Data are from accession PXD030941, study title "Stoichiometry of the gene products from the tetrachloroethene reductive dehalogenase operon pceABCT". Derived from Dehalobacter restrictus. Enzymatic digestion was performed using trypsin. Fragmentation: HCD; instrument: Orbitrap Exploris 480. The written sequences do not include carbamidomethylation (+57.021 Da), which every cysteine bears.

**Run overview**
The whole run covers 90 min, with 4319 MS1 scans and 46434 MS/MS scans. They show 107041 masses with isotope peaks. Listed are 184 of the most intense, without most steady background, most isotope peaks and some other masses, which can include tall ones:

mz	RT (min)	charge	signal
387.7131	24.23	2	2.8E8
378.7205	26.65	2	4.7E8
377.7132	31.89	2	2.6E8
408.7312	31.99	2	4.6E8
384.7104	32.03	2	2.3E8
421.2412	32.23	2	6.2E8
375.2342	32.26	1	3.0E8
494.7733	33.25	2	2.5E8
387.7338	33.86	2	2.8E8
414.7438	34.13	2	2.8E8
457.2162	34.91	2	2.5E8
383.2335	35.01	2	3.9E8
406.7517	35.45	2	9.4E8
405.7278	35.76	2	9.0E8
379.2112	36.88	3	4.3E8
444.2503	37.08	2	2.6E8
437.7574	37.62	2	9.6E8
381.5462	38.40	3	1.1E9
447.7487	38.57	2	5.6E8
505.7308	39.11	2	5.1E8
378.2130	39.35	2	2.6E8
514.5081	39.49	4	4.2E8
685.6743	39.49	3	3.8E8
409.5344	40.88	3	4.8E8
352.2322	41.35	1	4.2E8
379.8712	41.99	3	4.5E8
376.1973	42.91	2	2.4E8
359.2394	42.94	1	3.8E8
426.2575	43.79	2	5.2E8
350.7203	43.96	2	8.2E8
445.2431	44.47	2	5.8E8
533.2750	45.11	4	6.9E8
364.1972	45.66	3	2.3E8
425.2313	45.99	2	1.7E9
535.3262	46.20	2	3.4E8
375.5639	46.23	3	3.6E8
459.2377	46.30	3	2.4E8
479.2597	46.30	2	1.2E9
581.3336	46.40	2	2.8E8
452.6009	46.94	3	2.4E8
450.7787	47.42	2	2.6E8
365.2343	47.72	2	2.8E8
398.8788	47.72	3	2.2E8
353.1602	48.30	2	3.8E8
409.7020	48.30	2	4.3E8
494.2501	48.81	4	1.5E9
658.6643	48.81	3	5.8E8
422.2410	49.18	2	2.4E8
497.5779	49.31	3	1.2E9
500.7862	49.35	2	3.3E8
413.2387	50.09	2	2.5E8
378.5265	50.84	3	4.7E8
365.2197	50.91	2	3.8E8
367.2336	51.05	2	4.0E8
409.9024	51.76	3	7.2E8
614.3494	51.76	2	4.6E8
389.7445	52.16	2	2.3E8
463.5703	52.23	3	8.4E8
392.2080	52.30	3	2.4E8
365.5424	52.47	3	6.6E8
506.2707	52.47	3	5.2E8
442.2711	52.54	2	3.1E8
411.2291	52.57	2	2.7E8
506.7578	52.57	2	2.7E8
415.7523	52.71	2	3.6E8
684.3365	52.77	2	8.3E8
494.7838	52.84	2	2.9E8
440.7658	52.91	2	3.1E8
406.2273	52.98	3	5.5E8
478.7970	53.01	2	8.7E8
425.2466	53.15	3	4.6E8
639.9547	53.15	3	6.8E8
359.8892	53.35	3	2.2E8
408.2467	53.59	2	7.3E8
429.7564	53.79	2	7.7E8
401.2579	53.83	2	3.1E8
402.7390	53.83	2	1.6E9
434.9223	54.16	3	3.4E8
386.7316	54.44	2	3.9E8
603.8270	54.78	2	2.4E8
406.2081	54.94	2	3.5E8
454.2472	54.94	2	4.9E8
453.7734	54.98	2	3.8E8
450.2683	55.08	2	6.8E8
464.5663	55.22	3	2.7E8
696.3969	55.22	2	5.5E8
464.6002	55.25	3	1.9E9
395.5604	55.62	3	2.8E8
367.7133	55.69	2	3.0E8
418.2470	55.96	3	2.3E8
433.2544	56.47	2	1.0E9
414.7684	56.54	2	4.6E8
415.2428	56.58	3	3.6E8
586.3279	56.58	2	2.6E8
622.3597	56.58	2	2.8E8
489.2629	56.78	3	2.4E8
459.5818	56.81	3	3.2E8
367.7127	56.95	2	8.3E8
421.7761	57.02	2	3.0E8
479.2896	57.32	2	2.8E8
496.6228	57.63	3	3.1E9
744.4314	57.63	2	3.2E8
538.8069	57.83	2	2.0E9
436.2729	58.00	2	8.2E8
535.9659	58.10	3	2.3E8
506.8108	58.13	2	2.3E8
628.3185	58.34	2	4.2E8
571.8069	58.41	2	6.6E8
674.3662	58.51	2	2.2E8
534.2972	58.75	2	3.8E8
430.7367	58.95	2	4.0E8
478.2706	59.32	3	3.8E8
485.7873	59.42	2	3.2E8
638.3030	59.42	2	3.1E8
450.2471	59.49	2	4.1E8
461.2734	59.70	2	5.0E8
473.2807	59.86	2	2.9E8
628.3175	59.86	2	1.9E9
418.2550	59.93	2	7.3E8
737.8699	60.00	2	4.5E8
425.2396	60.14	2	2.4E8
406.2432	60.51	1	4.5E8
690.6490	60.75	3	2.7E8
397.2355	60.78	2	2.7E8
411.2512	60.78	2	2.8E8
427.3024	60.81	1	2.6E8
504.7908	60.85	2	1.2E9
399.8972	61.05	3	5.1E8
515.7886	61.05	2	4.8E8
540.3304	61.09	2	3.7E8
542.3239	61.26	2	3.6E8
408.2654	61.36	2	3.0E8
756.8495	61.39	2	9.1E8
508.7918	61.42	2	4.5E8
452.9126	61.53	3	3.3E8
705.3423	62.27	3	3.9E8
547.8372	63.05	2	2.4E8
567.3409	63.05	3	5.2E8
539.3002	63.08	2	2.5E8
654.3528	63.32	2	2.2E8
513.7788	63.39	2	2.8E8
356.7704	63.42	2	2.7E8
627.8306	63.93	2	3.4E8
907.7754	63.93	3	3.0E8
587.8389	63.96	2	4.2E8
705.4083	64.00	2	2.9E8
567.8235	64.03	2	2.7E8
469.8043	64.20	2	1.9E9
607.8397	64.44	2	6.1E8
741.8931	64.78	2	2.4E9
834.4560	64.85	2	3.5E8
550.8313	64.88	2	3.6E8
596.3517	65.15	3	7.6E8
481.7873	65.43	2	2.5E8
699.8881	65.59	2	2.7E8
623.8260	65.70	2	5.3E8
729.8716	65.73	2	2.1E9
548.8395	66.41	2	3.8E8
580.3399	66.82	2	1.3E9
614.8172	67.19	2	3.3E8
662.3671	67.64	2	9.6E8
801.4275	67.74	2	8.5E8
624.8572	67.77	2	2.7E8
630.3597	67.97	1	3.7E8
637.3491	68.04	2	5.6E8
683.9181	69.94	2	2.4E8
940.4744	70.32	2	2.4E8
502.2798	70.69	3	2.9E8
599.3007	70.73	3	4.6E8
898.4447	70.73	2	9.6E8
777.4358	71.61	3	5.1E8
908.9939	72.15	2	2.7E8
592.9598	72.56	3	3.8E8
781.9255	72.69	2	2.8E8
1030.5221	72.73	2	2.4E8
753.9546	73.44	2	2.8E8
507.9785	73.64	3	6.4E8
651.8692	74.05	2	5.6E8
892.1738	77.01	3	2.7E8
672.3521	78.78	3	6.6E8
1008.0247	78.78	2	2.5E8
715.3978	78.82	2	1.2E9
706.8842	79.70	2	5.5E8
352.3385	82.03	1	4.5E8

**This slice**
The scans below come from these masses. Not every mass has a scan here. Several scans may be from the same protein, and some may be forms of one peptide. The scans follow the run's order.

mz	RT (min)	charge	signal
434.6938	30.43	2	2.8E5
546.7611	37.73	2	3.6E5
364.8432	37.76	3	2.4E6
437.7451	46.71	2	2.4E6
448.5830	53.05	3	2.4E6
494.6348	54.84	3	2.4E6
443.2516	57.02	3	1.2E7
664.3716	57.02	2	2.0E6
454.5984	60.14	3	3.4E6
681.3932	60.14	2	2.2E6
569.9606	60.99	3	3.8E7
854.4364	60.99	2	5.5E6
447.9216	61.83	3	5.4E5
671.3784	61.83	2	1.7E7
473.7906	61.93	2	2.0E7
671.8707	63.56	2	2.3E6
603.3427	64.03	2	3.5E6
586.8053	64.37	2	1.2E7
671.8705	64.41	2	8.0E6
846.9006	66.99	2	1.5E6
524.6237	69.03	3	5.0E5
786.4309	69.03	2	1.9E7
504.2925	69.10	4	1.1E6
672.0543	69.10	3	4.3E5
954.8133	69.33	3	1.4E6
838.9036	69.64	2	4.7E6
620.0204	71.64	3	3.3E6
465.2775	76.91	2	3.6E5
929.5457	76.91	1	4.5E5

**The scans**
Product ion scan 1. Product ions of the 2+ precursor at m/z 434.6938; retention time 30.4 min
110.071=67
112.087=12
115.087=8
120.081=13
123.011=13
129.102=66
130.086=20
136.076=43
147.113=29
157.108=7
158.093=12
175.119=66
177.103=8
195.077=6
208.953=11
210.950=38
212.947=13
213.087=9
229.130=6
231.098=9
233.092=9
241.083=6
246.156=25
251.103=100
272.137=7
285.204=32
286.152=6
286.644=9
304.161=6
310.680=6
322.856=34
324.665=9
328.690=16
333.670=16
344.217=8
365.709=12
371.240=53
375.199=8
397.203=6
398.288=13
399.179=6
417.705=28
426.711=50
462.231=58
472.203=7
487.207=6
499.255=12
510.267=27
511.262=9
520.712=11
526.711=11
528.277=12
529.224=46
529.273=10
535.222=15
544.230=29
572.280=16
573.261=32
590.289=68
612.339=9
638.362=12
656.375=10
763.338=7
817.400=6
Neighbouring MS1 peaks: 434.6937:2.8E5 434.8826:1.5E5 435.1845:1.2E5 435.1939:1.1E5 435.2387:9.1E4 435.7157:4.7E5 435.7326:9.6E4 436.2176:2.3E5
Match: DYQSEAR
Probability correct: 95%
From: Probable nicotinate-nucleotide pyrophosphorylase [carboxylating] (nadC, A0A857DFC3)
Peak identities: 251.103 a2 | 590.289 y5 | 175.119 y1 | 462.231 y4 | 136.076 imm. Y | 573.261 y5-NH3 | 246.156 y2 | 572.280 y5-H2O | 112.087 imm. R-NH3 | 158.093 y1-NH3 | 286.644 y5-H2O^2 | 375.199 y3 | 157.108 y1-H2O | 229.130 y2-NH3

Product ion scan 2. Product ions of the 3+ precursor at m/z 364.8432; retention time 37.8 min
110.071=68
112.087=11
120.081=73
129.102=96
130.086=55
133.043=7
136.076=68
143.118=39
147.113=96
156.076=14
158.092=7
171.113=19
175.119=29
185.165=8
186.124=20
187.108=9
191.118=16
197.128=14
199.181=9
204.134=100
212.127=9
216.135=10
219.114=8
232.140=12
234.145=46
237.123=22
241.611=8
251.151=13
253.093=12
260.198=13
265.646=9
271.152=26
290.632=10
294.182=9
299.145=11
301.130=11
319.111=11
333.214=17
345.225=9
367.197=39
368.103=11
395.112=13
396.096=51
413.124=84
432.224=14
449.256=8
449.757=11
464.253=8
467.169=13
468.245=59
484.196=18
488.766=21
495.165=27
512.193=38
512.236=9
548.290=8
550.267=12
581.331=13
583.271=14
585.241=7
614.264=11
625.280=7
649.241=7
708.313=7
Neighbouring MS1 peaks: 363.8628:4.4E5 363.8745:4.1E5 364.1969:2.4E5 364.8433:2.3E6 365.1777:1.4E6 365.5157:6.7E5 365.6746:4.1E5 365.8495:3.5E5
Match: CDHVITYGK
Probability correct: 99%
From: PRC-barrel domain-containing protein (GQ588_06520, A0A857DHQ0)
Peak identities: 204.134 y2 | 147.113 y1 | 129.102 y1-H2O | 413.124 b3 | 110.071 imm. H | 136.076 imm. Y | 468.245 y4 | 130.086 y1-NH3 | 367.197 y3 | 512.193 b4 | 186.124 y2-H2O | 484.196 a4 | 395.112 b3-H2O | 581.331 y5 | 253.093 int. DH | 187.108 y2-NH3 | 133.043 a1 | 625.280 b5 | 708.313 b6-H2O

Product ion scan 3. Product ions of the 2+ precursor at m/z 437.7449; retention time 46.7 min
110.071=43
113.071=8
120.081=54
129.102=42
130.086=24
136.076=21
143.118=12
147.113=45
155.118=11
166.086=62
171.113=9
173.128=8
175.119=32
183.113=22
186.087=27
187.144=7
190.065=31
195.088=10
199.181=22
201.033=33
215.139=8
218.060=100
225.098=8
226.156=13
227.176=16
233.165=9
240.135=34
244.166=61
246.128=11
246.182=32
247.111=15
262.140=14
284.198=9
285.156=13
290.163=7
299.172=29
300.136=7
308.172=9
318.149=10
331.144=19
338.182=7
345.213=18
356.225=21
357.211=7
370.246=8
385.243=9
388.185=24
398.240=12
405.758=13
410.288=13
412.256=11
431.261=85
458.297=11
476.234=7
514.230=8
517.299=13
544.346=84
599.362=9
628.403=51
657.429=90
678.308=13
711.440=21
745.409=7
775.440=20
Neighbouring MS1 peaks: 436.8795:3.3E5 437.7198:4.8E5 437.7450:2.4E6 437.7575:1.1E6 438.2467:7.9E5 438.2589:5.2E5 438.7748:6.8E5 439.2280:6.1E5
Match: GCLIGQVK
Probability correct: 99%
From: PRC-barrel domain-containing protein (GQ588_06520, A0A857DHQ0)
Peak identities: 218.060 b2 | 657.429 y6 | 431.261 y4 | 544.346 y5 | 147.113 y1 | 129.102 y1-H2O | 246.182 y2 | 190.065 a2 | 299.172 int. IGQ | 130.086 y1-NH3 | 331.144 b3 | 285.156 int. GQV | 398.240 int. IGQV | 412.256 int. LIGQ | 284.198 int. LIG | 357.211 y3-NH3
Likely co-fragmented peptide: VM[Oxidation]GIITPK, charge 2, m/z 437.76; its peaks: 244.166 y2 | 247.111 b2 | 345.213 y3 | 458.297 y4 | 628.403 y6 | 775.440 y7

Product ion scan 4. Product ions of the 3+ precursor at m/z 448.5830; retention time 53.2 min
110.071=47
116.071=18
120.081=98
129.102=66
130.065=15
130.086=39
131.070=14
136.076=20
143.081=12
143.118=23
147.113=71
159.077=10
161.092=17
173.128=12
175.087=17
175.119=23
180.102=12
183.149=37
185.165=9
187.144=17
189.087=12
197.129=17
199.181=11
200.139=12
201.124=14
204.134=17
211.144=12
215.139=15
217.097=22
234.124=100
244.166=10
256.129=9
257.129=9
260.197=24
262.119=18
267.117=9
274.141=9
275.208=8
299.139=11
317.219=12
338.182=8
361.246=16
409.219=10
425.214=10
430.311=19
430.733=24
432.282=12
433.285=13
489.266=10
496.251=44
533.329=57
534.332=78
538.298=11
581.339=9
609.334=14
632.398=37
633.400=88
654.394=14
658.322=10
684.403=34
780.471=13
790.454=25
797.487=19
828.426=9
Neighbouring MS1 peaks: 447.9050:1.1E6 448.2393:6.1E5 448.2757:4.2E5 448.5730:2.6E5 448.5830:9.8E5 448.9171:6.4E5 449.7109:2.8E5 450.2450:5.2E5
Match: STLM[Oxidation]QLTAHVVK
Probability correct: 90%
From: PRC-barrel domain-containing protein (GQ588_06520, A0A857DHQ0)
Peak identities: 147.113 y1 | 129.102 y1-H2O | 110.071 imm. H | 130.086 y1-NH3 | 161.092 a2 | 654.394 y6 | 189.087 b2 | 173.128 y3^2
Likely co-fragmented peptide: NFVTATLK, charge 2, m/z 447.26; its peaks: 260.197 y2 | 262.119 b2 | 361.246 y3 | 432.282 y4 | 533.329 y5 | 632.398 y6

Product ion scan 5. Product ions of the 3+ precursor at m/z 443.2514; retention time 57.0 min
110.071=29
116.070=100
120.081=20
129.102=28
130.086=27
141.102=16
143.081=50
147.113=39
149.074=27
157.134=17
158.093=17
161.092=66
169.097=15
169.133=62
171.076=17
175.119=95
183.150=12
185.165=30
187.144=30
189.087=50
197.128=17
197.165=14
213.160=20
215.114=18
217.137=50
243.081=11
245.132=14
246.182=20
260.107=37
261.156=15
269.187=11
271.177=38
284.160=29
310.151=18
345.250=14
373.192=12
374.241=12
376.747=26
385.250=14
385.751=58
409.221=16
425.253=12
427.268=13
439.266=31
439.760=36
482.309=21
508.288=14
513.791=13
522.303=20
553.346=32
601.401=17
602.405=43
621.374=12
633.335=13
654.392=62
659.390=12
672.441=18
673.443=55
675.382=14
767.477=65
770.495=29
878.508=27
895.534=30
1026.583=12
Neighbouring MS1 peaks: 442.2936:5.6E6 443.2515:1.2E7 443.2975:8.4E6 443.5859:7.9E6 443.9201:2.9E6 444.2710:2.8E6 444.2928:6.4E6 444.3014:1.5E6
Relative to scan 4, this peptide measures about 15.99 Da lighter. Recurring here: scan 4's b2, y1 and y6.
Match: STLMQLTAHVVK
Probability correct: 99%
From: PRC-barrel domain-containing protein (GQ588_06520, A0A857DHQ0)
Peak identities: 161.092 a2 | 767.477 y7 | 654.392 y6 | 189.087 b2 | 147.113 y1 | 439.760 y8-NH3^2 | 553.346 y5 | 439.266 y8-H2O^2 | 895.534 y8 | 284.160 b3-H2O | 110.071 imm. H | 129.102 y1-H2O | 130.086 y1-NH3 | 878.508 y8-NH3 | 482.309 y4 | 246.182 y2 | 310.151 int. TAH | 171.076 b2-H2O | 409.221 int. TAHV | 345.250 y3 | 513.791 y9^2 | 1026.583 y9 | 373.192 int. LMQ

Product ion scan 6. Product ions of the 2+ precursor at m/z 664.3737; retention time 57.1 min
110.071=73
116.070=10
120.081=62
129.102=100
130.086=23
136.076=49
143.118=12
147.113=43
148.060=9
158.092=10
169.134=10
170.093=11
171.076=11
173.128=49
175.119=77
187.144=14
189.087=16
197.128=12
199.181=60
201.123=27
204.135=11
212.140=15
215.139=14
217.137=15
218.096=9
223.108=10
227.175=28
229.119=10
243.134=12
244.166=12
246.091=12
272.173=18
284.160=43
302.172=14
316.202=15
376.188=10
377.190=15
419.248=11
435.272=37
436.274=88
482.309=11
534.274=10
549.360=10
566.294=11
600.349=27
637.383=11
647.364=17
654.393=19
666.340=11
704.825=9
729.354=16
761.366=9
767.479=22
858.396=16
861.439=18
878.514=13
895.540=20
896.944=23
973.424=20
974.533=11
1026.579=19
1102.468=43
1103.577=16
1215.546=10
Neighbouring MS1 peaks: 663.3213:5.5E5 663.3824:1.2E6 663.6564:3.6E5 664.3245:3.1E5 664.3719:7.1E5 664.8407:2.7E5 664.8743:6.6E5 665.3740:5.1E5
Same neutral mass as scan 5, in a different charge state and at about the same time. Recurring here: scan 5's b2, y1, y4, y6, y7, y8 and y9.
Match: STLMQLTAHVVK
Probability correct: 99%
From: PRC-barrel domain-containing protein (GQ588_06520, A0A857DHQ0)
Peak identities: 129.102 y1-H2O | 110.071 imm. H | 147.113 y1 | 284.160 b3-H2O | 130.086 y1-NH3 | 767.479 y7 | 895.540 y8 | 1026.579 y9 | 654.393 y6 | 189.087 b2 | 302.172 b3 | 878.514 y8-NH3 | 482.309 y4 | 171.076 b2-H2O

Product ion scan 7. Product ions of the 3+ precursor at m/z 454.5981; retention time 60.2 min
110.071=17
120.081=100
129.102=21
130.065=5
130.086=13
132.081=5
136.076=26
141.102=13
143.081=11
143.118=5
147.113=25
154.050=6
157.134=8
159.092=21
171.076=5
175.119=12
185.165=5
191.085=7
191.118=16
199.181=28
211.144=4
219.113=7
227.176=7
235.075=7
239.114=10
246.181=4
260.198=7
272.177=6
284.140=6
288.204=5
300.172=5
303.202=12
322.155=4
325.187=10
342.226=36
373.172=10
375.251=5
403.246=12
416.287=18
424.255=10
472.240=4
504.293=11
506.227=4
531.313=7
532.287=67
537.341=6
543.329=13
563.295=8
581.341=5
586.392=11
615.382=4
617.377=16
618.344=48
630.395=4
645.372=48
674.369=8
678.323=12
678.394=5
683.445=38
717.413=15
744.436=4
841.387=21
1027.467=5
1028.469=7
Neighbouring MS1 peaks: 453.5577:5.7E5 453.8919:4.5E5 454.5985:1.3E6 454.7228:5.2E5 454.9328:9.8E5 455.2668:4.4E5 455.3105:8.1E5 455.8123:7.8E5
Match: RFVELVSDLGVK
Probability correct: 99%
From: Probable nicotinate-nucleotide pyrophosphorylase [carboxylating] (nadC, A0A857DFC3)
Peak identities: 120.081 imm. F | 532.287 b4 | 645.372 b5 | 618.344 y6 | 147.113 y1 | 129.102 y1-H2O | 416.287 y4 | 617.377 a5 | 717.413 y7 | 130.086 y1-NH3 | 403.246 b3 | 303.202 y3 | 504.293 a4 | 373.172 int. SDLG | 531.313 y5 | 375.251 a3 | 744.436 b6 | 246.181 y2
Likely co-fragmented peptide: FALWYDEMKR, charge 3, m/z 453.56; its peaks: 175.119 y1 | 219.113 b2 | 563.295 y4 | 678.323 y5 | 841.387 y6 | 1027.467 y7

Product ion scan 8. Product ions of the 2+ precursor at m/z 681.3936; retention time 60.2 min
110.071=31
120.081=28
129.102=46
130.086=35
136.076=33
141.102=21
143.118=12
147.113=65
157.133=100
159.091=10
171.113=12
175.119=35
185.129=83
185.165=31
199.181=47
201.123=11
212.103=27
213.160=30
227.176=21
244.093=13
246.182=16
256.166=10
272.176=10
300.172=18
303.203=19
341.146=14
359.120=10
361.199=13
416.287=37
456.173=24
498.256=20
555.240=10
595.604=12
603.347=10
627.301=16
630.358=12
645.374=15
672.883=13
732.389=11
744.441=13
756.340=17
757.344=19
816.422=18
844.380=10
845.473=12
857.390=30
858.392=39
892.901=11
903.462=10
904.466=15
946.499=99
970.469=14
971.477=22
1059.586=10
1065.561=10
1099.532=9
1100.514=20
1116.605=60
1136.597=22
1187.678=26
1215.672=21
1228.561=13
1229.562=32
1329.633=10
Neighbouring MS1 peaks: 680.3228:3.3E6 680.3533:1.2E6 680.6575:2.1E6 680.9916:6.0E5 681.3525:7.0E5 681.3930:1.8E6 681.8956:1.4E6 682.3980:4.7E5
The same neutral mass as scan 7, in a different charge state and at about the same time. Shared peaks include scan 7's b5, b6, y1, y2, y3 and y4.
Match: RFVELVSDLGVK
Probability correct: 99%
From: Probable nicotinate-nucleotide pyrophosphorylase [carboxylating] (nadC, A0A857DFC3)
Peak identities: 946.499 b8 | 147.113 y1 | 1116.605 b10 | 129.102 y1-H2O | 416.287 y4 | 130.086 y1-NH3 | 120.081 imm. F | 1187.678 y11-H2O | 1215.672 b11 | 303.203 y3 | 246.182 y2 | 645.374 b5 | 672.883 parent-NH3^2 | 744.441 b6 | 603.347 y11^2 | 1059.586 b9
Likely co-fragmented peptide: ALAPNEDVEELTEEHWR, charge 3, m/z 679.99; its peaks: 175.119 y1 | 185.129 b2 | 256.166 b3 | 361.199 y2 | 498.256 y3 | 627.301 y4 | 756.340 y5 | 857.390 y6 | 970.469 y7 | 1228.561 y9

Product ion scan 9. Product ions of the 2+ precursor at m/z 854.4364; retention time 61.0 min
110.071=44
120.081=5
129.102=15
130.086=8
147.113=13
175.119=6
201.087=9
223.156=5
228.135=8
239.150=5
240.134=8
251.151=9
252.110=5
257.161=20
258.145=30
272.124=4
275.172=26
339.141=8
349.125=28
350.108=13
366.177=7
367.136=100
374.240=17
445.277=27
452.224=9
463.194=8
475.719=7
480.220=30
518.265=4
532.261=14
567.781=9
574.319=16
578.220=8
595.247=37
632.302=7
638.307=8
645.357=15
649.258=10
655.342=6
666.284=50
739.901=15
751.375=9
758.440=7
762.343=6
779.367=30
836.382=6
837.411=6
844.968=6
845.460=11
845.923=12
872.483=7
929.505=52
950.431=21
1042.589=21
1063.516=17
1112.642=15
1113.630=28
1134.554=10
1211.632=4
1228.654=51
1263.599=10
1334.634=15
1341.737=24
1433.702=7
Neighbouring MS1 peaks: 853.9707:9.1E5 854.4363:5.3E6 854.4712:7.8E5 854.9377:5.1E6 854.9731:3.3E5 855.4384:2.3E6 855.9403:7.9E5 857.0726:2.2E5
Match: DNHLDAIGNLAEAVQK
Probability correct: 99%
From: Probable nicotinate-nucleotide pyrophosphorylase [carboxylating] (nadC, A0A857DFC3)
Peak identities: 367.136 b3 | 929.505 y9 | 1228.654 y12 | 666.284 b6 | 110.071 imm. H | 595.247 b5 | 258.145 y2-NH3 | 480.220 b4 | 779.367 b7 | 349.125 b3-H2O | 1113.630 y11 | 445.277 y4 | 275.172 y2 | 1341.737 y13 | 1042.589 y10 | 950.431 b9 | 257.161 y2-H2O | 1063.516 b10 | 374.240 y3 | 574.319 y5 | 645.357 y6 | 1334.634 b13 | 739.901 y14^2 | 129.102 y1-H2O | 532.261 b10^2 | 350.108 b3-NH3 | 147.113 y1 | 845.923 parent-NH3^2 | 649.258 b6-NH3 | 1263.599 b12 | 1134.554 b11 | 751.375 a7 | 452.224 a4 | 251.151 int. HL | 567.781 b11^2 | 201.087 int. AE | 463.194 b4-NH3 | 578.220 b5-NH3 | 339.141 a3 | 228.135 int. NL | 130.086 y1-NH3 | 1433.702 b14 | 632.302 b12^2 | 872.483 y8 | 366.177 int. HLD | 475.719 b9^2 | 758.440 y7 | 836.382 b8 | 762.343 b7-NH3 | 223.156 int. HL-CO | 252.110 int. NH | 1211.632 y12-NH3 | 272.124 int. AEA

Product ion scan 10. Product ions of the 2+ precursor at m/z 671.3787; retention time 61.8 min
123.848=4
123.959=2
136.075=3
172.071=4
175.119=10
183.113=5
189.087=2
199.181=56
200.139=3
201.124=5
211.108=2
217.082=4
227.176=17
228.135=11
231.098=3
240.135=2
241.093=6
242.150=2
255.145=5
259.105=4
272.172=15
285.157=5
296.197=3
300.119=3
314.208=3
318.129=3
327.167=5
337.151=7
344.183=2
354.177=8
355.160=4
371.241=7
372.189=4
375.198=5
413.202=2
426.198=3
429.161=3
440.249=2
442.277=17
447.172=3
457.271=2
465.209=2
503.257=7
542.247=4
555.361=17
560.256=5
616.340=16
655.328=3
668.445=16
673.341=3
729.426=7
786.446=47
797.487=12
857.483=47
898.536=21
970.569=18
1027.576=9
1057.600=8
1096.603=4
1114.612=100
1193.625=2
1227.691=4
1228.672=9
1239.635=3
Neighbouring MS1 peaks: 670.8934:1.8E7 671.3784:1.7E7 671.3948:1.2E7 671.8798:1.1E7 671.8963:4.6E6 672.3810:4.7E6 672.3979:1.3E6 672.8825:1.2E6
Match: INGSLAGILQAER
Probability correct: 99%
From: Probable nicotinate-nucleotide pyrophosphorylase [carboxylating] (nadC, A0A857DFC3)
Peak identities: 1114.612 y11 | 857.483 y8 | 786.446 y7 | 970.569 y9 | 616.340 y5 | 228.135 b2 | 175.119 y1 | 1228.672 y12 | 354.177 b4-H2O | 1057.600 y10 | 729.426 y6 | 503.257 y4 | 241.093 int. NGS-H2O | 285.157 b3 | 183.113 int. SL-H2O | 201.124 int. SL | 375.198 y3 | 1096.603 y11-H2O | 372.189 b4 | 355.160 b4-NH3 | 172.071 int. NG | 259.105 int. NGS | 200.139 a2 | 211.108 b2-NH3 | 242.150 int. LQ
Likely co-fragmented peptide: IISETELIAVPR, charge 2, m/z 670.89; its peaks: 227.176 b2 | 272.172 y2 | 314.208 b3 | 371.241 y3 | 442.277 y4 | 555.361 y5 | 668.445 y6 | 673.341 b6 | 797.487 y7 | 898.536 y8 | 1027.576 y9 | 1227.691 y11

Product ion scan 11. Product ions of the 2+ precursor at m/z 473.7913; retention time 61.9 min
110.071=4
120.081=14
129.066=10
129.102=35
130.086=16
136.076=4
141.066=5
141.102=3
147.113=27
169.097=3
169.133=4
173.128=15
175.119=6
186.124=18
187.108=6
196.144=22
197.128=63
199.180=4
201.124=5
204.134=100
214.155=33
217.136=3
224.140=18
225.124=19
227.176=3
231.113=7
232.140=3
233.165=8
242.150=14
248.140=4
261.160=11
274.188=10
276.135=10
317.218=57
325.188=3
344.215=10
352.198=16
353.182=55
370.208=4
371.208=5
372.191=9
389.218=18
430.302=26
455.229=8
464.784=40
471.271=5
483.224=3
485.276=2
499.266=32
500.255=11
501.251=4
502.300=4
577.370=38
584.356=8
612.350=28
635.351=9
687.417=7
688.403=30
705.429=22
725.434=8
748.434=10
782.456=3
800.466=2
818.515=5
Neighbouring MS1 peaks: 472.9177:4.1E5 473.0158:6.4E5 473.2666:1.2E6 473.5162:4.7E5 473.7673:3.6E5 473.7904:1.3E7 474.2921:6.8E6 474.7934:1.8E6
Match: QLQFLLGK
Probability correct: 99%
From: PRC-barrel domain-containing protein (GQ588_06520, A0A857DHQ0)
Peak identities: 204.134 y2 | 317.218 y3 | 353.182 b3-NH3 | 464.784 parent-H2O^2 | 577.370 y5 | 129.102 y1-H2O | 214.155 a2 | 499.266 b4-H2O | 688.403 y6-NH3 | 612.350 b5-H2O | 147.113 y1 | 430.302 y4 | 705.429 y6 | 225.124 b2-NH3 | 186.124 y2-H2O | 389.218 int. LQF | 224.140 b2-H2O | 130.086 y1-NH3 | 352.198 b3-H2O | 242.150 b2 | 120.081 imm. F | 500.255 b4-NH3 | 261.160 int. FL | 276.135 int. QF | 725.434 b6-H2O | 233.165 int. FL-CO | 187.108 y2-NH3 | 818.515 y7 | 199.180 int. LL-CO | 248.140 int. QF-CO | 370.208 b3 | 502.300 int. LQFL | 782.456 b7-H2O | 227.176 int. LL | 800.466 b7

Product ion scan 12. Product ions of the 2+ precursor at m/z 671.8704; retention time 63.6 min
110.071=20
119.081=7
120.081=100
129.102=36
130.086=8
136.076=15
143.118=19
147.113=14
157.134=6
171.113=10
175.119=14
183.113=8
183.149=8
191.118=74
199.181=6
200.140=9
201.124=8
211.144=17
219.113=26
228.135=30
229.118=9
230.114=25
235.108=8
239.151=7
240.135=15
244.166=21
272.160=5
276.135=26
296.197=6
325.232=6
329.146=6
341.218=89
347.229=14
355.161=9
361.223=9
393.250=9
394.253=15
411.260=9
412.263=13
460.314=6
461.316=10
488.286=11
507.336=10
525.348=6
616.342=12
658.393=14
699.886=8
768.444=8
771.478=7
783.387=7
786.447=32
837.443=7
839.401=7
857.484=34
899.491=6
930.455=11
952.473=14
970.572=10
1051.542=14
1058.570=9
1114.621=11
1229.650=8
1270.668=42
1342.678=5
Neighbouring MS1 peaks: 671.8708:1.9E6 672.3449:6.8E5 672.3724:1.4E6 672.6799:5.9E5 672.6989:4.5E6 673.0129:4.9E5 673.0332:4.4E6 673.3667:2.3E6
Against scan 10, the neutral mass is about 0.98 Da heavier. Recurring here: that scan's y1, y5, y7, y8, y9 and y11. Shifted by that mass: scan 10's b2 to 229.118, y12 to 1229.650.
Match: IN[Deamidated]GSLAGILQAER
Probability correct: 90%
From: Probable nicotinate-nucleotide pyrophosphorylase [carboxylating] (nadC, A0A857DFC3)
Peak identities: 857.484 y8 | 786.447 y7 | 175.119 y1 | 616.342 y5 | 1114.621 y11 | 970.572 y9 | 229.118 b2 | 355.161 b4-H2O | 1229.650 y12 | 768.444 y7-H2O | 201.124 a2

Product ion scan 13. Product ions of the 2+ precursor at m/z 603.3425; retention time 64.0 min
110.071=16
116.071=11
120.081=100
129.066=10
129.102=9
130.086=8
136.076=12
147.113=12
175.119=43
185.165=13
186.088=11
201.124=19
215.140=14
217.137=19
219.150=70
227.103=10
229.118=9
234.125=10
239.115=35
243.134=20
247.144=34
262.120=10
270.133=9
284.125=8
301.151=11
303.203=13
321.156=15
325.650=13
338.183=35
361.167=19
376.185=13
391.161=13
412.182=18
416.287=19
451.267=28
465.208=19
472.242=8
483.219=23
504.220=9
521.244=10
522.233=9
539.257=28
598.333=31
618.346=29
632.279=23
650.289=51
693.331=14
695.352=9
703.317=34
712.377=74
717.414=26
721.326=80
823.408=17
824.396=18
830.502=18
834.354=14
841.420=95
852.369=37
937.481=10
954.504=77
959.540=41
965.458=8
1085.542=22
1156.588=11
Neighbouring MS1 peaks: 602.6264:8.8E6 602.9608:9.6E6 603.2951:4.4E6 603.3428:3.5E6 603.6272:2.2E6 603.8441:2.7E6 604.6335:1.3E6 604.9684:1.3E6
Relative to scan 7, the neutral mass is about 156.10 Da lighter. Recurring here: scan 7's y1, y3, y4, y6 and y7. Shifted by that mass: that scan's b3 to 247.144 (b2 here), b4 to 376.185 (b3 here).
Match: FVELVSDLGVK
Probability correct: 99%
From: Probable nicotinate-nucleotide pyrophosphorylase [carboxylating] (nadC, A0A857DFC3)
Peak identities: 120.081 imm. F | 219.150 a2 | 959.540 y9 | 247.144 b2 | 618.346 y6 | 717.414 y7 | 416.287 y4 | 830.502 y8 | 303.203 y3 | 376.185 b3 | 147.113 y1 | 129.102 y1-H2O | 130.086 y1-NH3
Likely co-fragmented peptide: HTPEGQAMLENFLYR, charge 3, m/z 602.63; its peaks: 175.119 y1 | 239.115 b2 | 338.183 y2 | 451.267 y3 | 465.208 b4 | 522.233 b5 | 598.333 y4 | 650.289 b6 | 712.377 y5 | 721.326 b7 | 841.420 y6 | 852.369 b8 | 954.504 y7 | 965.458 b9 | 1085.542 y8 | 1156.588 y9

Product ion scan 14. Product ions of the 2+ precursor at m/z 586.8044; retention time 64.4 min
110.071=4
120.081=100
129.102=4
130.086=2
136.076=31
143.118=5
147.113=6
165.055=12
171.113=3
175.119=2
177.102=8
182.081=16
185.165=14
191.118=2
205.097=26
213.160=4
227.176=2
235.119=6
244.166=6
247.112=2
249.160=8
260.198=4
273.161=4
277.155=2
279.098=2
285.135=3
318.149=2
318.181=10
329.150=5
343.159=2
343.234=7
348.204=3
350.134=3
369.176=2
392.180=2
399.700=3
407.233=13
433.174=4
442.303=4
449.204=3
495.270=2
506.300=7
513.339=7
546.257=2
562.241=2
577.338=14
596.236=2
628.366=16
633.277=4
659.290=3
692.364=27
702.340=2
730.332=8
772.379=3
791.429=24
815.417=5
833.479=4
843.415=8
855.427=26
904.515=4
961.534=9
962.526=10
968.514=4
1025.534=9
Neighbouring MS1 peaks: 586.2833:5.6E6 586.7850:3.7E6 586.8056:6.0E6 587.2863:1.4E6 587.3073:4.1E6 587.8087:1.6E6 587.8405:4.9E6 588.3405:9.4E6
Match: FGLYDAVM[Oxidation]LK
Probability correct: 99%
From: Probable nicotinate-nucleotide pyrophosphorylase [carboxylating] (nadC, A0A857DFC3)
Peak identities: 120.081 imm. F | 136.076 imm. Y | 692.364 y6 | 205.097 b2 | 855.427 y7 | 791.429 y7-CH4SO | 628.366 y6-CH4SO | 577.338 y5 | 407.233 y3 | 318.181 b3 | 961.534 y9-CH4SO | 1025.534 y9 | 177.102 a2 | 249.160 int. LY-CO | 513.339 y5-CH4SO | 506.300 y4 | 343.234 y3-CH4SO | 147.113 y1 | 143.118 int. GL-CO | 260.198 y2 | 433.174 int. DAVM[Oxidation] | 904.515 y8-CH4SO | 442.303 y4-CH4SO | 968.514 y8 | 129.102 y1-H2O | 350.134 int. YDA | 171.113 int. GL | 449.204 int. GLYD | 318.149 int. AVM[Oxidation] | 279.098 int. YD | 247.112 int. VM[Oxidation] | 130.086 y1-NH3 | 392.180 int. LYD | 277.155 int. LY

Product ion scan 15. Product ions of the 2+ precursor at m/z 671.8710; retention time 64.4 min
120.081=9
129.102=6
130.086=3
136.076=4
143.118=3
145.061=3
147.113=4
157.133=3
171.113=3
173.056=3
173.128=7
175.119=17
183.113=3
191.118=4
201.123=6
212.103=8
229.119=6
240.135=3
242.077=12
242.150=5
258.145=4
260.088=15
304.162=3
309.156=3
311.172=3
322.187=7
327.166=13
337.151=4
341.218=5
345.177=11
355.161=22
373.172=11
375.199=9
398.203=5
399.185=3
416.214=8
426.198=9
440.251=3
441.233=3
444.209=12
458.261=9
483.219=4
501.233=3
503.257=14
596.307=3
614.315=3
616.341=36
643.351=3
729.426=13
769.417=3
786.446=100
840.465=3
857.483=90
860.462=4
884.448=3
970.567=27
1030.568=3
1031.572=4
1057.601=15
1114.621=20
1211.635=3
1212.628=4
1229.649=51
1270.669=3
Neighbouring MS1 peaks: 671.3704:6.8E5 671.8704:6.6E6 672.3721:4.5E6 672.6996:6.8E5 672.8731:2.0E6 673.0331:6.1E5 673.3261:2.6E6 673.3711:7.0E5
The same precursor as scan 12. Shared peaks include scan 12's b2, y1, y5, y7, y8, y9, y11 and y12.
Match: IN[Deamidated]GSLAGILQAER
Probability correct: 99%
From: Probable nicotinate-nucleotide pyrophosphorylase [carboxylating] (nadC, A0A857DFC3)
Peak identities: 786.446 y7 | 857.483 y8 | 1229.649 y12 | 616.341 y5 | 970.567 y9 | 355.161 b4-H2O | 1114.621 y11 | 175.119 y1 | 260.088 int. N[Deamidated]GS | 1057.601 y10 | 503.257 y4 | 729.426 y6 | 242.077 int. N[Deamidated]GS-H2O | 373.172 b4 | 345.177 a4 | 375.199 y3 | 229.119 b2 | 201.123 a2 | 242.150 int. LQ | 1212.628 y12-NH3 | 258.145 a3 | 145.061 int. GS | 1211.635 y12-H2O | 614.315 b7 | 143.118 int. GI-CO | 840.465 y8-NH3 | 171.113 int. GI | 769.417 y7-NH3 | 304.162 y2 | 173.056 int. N[Deamidated]G | 596.307 b7-H2O

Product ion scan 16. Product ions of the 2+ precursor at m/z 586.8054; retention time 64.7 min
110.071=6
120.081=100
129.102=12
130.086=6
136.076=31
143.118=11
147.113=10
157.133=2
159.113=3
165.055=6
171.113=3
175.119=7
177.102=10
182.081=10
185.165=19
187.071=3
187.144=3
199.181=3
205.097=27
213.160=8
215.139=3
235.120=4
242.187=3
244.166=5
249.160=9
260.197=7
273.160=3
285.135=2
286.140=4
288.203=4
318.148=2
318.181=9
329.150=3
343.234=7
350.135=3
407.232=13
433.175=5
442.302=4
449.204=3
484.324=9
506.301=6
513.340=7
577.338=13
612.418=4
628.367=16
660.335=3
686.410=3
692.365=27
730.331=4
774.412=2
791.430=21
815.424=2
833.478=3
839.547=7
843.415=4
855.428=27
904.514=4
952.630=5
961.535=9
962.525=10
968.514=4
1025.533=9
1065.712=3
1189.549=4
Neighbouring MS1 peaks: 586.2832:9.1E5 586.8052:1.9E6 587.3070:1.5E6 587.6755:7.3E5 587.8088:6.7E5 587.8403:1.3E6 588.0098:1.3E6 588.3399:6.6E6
The same precursor as scan 14 and at about the same time. Shared peaks include scan 14's y2, y3, y4, y5, y6, y7, y8 and y9.
Match: FGLYDAVM[Oxidation]LK
Probability correct: 99%
From: Probable nicotinate-nucleotide pyrophosphorylase [carboxylating] (nadC, A0A857DFC3)
Peak identities: 120.081 imm. F | 136.076 imm. Y | 205.097 b2 | 692.365 y6 | 855.428 y7 | 791.430 y7-CH4SO | 628.367 y6-CH4SO | 577.338 y5 | 407.232 y3 | 129.102 y1-H2O | 143.118 int. GL-CO | 147.113 y1 | 177.102 a2 | 961.535 y9-CH4SO | 318.181 b3 | 1025.533 y9 | 513.340 y5-CH4SO | 260.197 y2 | 343.234 y3-CH4SO | 506.301 y4 | 130.086 y1-NH3 | 433.175 int. DAVM[Oxidation] | 904.514 y8-CH4SO | 286.140 int. DAV | 442.302 y4-CH4SO | 968.514 y8 | 242.187 y2-H2O | 171.113 int. GL | 350.135 int. YDA | 187.071 int. DA | 449.204 int. GLYD | 318.148 int. AVM[Oxidation]

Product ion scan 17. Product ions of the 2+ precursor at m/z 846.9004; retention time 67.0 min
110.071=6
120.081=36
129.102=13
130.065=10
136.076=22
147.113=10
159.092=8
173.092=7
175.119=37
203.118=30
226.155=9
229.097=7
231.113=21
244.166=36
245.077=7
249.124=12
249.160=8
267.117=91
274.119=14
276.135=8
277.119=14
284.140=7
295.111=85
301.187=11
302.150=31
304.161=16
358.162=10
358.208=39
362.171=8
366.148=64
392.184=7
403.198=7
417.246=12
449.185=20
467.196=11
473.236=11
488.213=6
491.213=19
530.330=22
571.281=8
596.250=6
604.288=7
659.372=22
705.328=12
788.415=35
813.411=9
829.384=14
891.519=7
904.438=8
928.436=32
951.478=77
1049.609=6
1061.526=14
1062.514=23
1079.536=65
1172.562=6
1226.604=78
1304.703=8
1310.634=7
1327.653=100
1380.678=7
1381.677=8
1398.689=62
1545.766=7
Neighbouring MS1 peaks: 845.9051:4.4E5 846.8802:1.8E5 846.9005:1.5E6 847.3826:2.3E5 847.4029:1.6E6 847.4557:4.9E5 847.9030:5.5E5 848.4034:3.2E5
Match: M[Oxidation]FATFQYEELIER
Probability correct: 99%
From: Probable nicotinate-nucleotide pyrophosphorylase [carboxylating] (nadC, A0A857DFC3)
Peak identities: 1327.653 y10 | 267.117 a2 | 295.111 b2 | 1226.604 y9 | 951.478 y7 | 1079.536 y8 | 366.148 b3 | 1398.689 y11 | 175.119 y1 | 120.081 imm. F | 788.415 y6 | 302.150 b3-CH4SO | 1062.514 y8-NH3 | 136.076 imm. Y | 530.330 y4 | 659.372 y5 | 231.113 b2-CH4SO | 449.185 b4-H2O | 304.161 y2 | 1061.526 y8-H2O | 417.246 y3 | 249.124 int. TF | 467.196 b4 | 276.135 int. FQ | 1381.677 y11-H2O isotope | 1545.766 y12 | 1380.678 y11-H2O | 1310.634 y10-NH3 | 403.198 b4-CH4SO | 173.092 int. AT | 596.250 b5-H2O

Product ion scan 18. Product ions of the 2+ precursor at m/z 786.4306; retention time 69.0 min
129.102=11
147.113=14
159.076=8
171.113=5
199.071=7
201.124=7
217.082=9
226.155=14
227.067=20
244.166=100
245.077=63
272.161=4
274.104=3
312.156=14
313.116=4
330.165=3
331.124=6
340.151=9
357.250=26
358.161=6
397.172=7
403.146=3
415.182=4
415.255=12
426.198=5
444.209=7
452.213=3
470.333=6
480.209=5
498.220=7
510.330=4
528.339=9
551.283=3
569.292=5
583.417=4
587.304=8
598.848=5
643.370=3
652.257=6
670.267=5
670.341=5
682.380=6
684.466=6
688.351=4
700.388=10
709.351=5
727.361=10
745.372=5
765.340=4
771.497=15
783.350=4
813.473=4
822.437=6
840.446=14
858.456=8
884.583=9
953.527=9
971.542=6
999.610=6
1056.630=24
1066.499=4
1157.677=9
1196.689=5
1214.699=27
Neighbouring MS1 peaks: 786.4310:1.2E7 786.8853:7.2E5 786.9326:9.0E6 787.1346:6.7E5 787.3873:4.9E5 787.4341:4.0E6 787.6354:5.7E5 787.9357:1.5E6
Match: EDIGTGDLSTLIIPK
Probability correct: 99%
From: Probable nicotinate-nucleotide pyrophosphorylase [carboxylating] (nadC, A0A857DFC3)
Peak identities: 244.166 y2 | 245.077 b2 | 1214.699 y12 | 357.250 y3 | 1056.630 y10 | 227.067 b2-H2O | 771.497 y7 | 147.113 y1 | 226.155 y2-H2O | 415.255 int. LSTL | 129.102 y1-H2O | 884.583 y8 | 217.082 a2 | 340.151 b3-H2O | 1157.677 y11 | 159.076 int. GT | 498.220 b5-H2O | 201.124 int. LS | 397.172 b4-H2O | 470.333 y4 | 999.610 y9 | 331.124 int. GTGD | 358.161 b3 | 684.466 y6 | 598.848 y12-H2O^2 | 670.267 b7-H2O | 1196.689 y12-H2O | 171.113 int. IG | 783.350 b8-H2O | 415.182 b4 | 272.161 int. IGT | 583.417 y5 | 274.104 int. TGD | 330.165 a3

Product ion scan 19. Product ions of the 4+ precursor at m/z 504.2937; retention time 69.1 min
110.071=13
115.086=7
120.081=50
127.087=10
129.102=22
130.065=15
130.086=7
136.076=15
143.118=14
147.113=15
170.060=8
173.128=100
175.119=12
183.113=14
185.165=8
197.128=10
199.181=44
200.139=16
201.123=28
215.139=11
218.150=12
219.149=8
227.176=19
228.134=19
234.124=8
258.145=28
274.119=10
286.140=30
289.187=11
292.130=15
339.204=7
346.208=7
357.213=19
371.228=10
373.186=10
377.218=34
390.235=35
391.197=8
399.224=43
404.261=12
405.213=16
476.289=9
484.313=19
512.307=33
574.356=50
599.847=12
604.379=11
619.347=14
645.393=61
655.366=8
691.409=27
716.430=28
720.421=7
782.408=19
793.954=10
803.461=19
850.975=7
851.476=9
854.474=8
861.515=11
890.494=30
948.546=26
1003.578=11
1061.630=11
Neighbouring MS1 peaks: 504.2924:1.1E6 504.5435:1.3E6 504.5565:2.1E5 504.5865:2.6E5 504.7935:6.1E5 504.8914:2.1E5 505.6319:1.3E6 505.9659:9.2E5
Match: TVLNFIQHLSGISSITKR
Probability correct: 99%
From: Probable nicotinate-nucleotide pyrophosphorylase [carboxylating] (nadC, A0A857DFC3)
Peak identities: 173.128 a2 | 120.081 imm. F | 258.145 int. LSG | 201.123 b2 | 691.409 y6 | 948.546 y9 | 183.113 b2-H2O | 110.071 imm. H | 175.119 y1 | 404.261 y3 | 599.847 y11^2 | 604.379 y5 | 861.515 y8 | 1061.630 y10 | 371.228 int. LSGI | 793.954 y14^2 | 851.476 y15^2 isotope | 655.366 y12-NH3^2 | 346.208 y6^2 | 720.421 y13^2 | 850.975 y15^2

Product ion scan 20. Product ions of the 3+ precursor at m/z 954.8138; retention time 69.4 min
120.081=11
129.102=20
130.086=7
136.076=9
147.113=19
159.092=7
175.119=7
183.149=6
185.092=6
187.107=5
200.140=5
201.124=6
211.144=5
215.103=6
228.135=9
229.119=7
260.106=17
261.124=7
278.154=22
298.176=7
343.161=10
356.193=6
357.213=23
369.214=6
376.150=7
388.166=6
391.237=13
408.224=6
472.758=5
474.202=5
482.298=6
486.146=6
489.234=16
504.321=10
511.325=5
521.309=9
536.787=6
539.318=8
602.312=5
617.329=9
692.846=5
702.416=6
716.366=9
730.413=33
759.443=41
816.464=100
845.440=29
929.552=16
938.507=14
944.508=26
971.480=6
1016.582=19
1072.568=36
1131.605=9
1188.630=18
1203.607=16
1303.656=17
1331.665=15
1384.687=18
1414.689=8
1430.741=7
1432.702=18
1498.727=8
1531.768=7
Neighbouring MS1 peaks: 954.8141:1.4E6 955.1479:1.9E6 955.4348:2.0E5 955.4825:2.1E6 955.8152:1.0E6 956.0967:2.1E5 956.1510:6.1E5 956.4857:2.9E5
Match: KIDPYIDVQMQVEDGDSIGPGTLIMK
Probability correct: 99%
From: Probable nicotinate-nucleotide pyrophosphorylase [carboxylating] (nadC, A0A857DFC3)
Peak identities: 816.464 y8 | 759.443 y7 | 1072.568 b9 | 730.413 b6 | 845.440 b7 | 944.508 b8 | 357.213 b3 | 278.154 y2 | 129.102 y1-H2O | 1016.582 y10 | 147.113 y1 | 1188.630 y12 | 1432.702 y14 | 1303.656 y13 | 260.106 int. QM | 1203.607 b10 | 489.234 int. IDPY | 929.552 y9 | 1331.665 b11 | 391.237 y3 | 504.321 y4 | 343.161 int. DVQ | 716.366 int. PYIDVQ | 228.135 int. VQ | 617.329 b5 | 1131.605 y11 | 136.076 imm. Y | 1414.689 y14-H2O | 1430.741 b12 | 130.086 y1-NH3 | 261.124 y2-NH3 | 1531.768 y15 | 229.119 int. ID | 376.150 int. DPY | 201.124 int. SI | 536.787 b9^2 | 369.214 int. PGTL | 388.166 int. QMQ | 215.103 int. DV | 482.298 int. PGTLI | 702.416 a6 | 602.312 b10^2 | 474.202 int. DVQM | 187.107 int. DV-CO | 472.758 b8^2 | 200.140 int. VQ-CO

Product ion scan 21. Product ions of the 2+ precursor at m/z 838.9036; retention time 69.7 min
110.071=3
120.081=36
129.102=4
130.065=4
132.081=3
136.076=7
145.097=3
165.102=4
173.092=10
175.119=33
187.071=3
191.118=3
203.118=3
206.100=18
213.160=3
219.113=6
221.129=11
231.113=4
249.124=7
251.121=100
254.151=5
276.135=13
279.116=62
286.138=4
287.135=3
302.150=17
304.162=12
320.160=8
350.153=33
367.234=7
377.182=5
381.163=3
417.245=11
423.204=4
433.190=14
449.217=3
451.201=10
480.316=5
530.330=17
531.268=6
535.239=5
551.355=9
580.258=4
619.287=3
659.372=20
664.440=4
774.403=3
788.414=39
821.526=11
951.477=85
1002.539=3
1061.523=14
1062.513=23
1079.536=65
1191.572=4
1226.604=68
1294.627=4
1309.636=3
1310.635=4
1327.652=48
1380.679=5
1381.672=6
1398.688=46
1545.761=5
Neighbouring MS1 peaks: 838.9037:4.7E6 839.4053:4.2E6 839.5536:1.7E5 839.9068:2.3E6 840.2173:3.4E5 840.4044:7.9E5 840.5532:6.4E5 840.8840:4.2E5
Compared with scan 17, this peptide measures about 15.99 Da lighter. Recurring here: scan 17's y5, y6, y7, y8, y9, y10, y11 and y12. Shifted by that mass: that scan's b2 to 279.116, b3 to 350.153, b4 to 451.201.
Match: MFATFQYEELIER
Probability correct: 99%
From: Probable nicotinate-nucleotide pyrophosphorylase [carboxylating] (nadC, A0A857DFC3)
Peak identities: 251.121 a2 | 951.477 y7 | 1226.604 y9 | 1079.536 y8 | 279.116 b2 | 1327.652 y10 | 1398.688 y11 | 788.414 y6 | 120.081 imm. F | 350.153 b3 | 175.119 y1 | 1062.513 y8-NH3 | 659.372 y5 | 530.330 y4 | 302.150 int. FAT-H2O | 433.190 b4-H2O | 1061.523 y8-H2O | 276.135 int. FQ | 304.162 y2 | 417.245 y3 | 221.129 int. TF-CO | 173.092 int. AT | 451.201 b4 | 320.160 int. FAT | 249.124 int. TF | 136.076 imm. Y | 219.113 int. FA | 531.268 y8-H2O^2 | 1381.672 y11-NH3 | 535.239 int. YEEL | 377.182 int. TFQ | 1380.679 y11-H2O | 1545.761 y12 | 231.113 int. TF-H2O | 580.258 b5-H2O | 1310.635 y10-NH3 | 423.204 a4 | 145.097 int. AT-CO | 191.118 int. FA-CO | 1309.636 y10-H2O | 287.135 y2-NH3

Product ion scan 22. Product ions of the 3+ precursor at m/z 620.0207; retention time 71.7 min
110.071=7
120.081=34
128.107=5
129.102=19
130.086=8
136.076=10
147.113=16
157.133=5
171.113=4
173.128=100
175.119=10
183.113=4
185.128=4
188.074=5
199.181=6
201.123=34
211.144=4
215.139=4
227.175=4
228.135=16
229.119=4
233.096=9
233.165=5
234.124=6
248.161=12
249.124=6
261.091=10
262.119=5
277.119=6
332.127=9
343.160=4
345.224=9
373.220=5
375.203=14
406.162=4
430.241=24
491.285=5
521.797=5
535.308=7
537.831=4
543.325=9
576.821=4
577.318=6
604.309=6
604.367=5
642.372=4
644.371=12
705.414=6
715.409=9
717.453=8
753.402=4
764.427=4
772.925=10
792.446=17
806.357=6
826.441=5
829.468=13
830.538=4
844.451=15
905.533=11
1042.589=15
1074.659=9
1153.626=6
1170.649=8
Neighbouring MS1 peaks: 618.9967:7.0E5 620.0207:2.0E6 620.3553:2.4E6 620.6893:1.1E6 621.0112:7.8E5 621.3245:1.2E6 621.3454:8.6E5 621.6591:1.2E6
Against scan 19, the neutral mass is about 156.11 Da lighter. Recurring here: scan 19's b2. Moved by the same mass: scan 19's y3 to 248.161 (y2 here), y6 to 535.308 (y5 here), y8 to 705.414 (y7 here), y9 to 792.446 (y8 here), y10 to 905.533 (y9 here).
Match: TVLNFIQHLSGISSITK
Probability correct: 99%
From: Probable nicotinate-nucleotide pyrophosphorylase [carboxylating] (nadC, A0A857DFC3)
Peak identities: 173.128 a2 | 201.123 b2 | 120.081 imm. F | 129.102 y1-H2O | 792.446 y8 | 228.135 int. LN | 147.113 y1 | 1042.589 y10 | 375.203 int. LNF | 829.468 y15^2 | 248.161 y2 | 905.533 y9 | 772.925 y14^2 | 1170.649 y11 | 130.086 y1-NH3 | 535.308 y5 | 110.071 imm. H | 234.124 int. NF-CO | 1153.626 b10 | 577.318 b10^2 | 705.414 y7 | 262.119 int. NF | 521.797 y10^2 | 642.372 y12^2 | 183.113 b2-H2O | 215.139 int. IT | 576.821 y11-H2O^2 | 171.113 int. GI
Likely co-fragmented peptide: MEAILNDPFILITDKK, charge 3, m/z 621.01; its peaks: 261.091 b2 | 332.127 b3 | 491.285 y4 | 604.367 y5 | 717.453 y6 | 830.538 y7 | 1074.659 y9

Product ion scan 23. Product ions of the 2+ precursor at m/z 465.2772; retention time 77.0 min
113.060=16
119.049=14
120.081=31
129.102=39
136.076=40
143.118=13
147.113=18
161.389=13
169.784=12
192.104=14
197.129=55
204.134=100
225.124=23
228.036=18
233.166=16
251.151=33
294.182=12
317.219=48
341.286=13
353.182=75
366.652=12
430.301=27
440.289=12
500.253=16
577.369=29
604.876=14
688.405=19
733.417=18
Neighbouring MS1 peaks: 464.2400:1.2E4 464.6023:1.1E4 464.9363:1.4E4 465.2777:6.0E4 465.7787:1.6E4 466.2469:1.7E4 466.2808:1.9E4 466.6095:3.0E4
Against scan 11, this peptide measures about 17.03 Da lighter. The peaks in common include scan 11's y1, y2, y3, y4 and y5. Moved by the same mass: scan 11's b2 to 225.124, b3 to 353.182.
Match: [Gln->pyro-Glu]-QLQFLLGK
Probability correct: 99%
From: PRC-barrel domain-containing protein (GQ588_06520, A0A857DHQ0)
Peak identities: 204.134 y2 | 353.182 b3 | 197.129 a2 | 317.219 y3 | 129.102 y1-H2O | 120.081 imm. F | 577.369 y5 | 430.301 y4 | 225.124 b2 | 688.405 y6-NH3 | 147.113 y1 | 500.253 b4

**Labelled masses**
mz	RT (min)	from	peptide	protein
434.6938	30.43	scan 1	DYQSEAR	nadC
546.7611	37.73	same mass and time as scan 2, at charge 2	CDHVITYGK	PRC-barrel domain-containing protein (A0A857DHQ0)
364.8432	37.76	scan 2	CDHVITYGK	PRC-barrel domain-containing protein (A0A857DHQ0)
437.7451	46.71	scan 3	GCLIGQVK	PRC-barrel domain-containing protein (A0A857DHQ0)
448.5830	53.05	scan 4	STLM[Oxidation]QLTAHVVK	PRC-barrel domain-containing protein (A0A857DHQ0)
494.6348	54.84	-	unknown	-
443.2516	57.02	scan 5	STLMQLTAHVVK	PRC-barrel domain-containing protein (A0A857DHQ0)
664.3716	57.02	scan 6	STLMQLTAHVVK	PRC-barrel domain-containing protein (A0A857DHQ0)
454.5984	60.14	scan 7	RFVELVSDLGVK	nadC
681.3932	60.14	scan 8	RFVELVSDLGVK	nadC
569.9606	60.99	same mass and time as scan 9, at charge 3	DNHLDAIGNLAEAVQK	nadC
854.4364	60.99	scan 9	DNHLDAIGNLAEAVQK	nadC
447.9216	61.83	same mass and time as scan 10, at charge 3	INGSLAGILQAER	nadC
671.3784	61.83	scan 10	INGSLAGILQAER	nadC
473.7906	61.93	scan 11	QLQFLLGK	PRC-barrel domain-containing protein (A0A857DHQ0)
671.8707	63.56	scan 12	IN[Deamidated]GSLAGILQAER	nadC
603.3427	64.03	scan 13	FVELVSDLGVK	nadC
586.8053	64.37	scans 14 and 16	FGLYDAVM[Oxidation]LK	nadC
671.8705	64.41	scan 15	IN[Deamidated]GSLAGILQAER	nadC
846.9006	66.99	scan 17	M[Oxidation]FATFQYEELIER	nadC
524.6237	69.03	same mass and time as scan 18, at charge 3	EDIGTGDLSTLIIPK	nadC
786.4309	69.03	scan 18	EDIGTGDLSTLIIPK	nadC
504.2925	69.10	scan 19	TVLNFIQHLSGISSITKR	nadC
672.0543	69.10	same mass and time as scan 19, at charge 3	TVLNFIQHLSGISSITKR	nadC
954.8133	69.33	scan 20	KIDPYIDVQMQVEDGDSIGPGTLIMK	nadC
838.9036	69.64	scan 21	MFATFQYEELIER	nadC
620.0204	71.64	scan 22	TVLNFIQHLSGISSITK	nadC
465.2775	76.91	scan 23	[Gln->pyro-Glu]-QLQFLLGK	PRC-barrel domain-containing protein (A0A857DHQ0)
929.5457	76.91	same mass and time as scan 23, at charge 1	[Gln->pyro-Glu]-QLQFLLGK	PRC-barrel domain-containing protein (A0A857DHQ0)

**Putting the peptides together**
- Scans 1, 7, 8, 9, 10, 12, 13, 14, 15, 16, 17, 18, 19, 20, 21 and 22: 11 peptides of Probable nicotinate-nucleotide pyrophosphorylase [carboxylating] (nadC, A0A857DFC3). These scans cover residues 1-13, 17-38, 59-126 and 155-180 of its 292 residues.
- Scans 2, 3, 4, 5, 6, 11 and 23: 4 peptides of PRC-barrel domain-containing protein (GQ588_06520, A0A857DHQ0). These scans cover residues 103-110, 138-146, 230-237 and 269-280 of its 280 residues.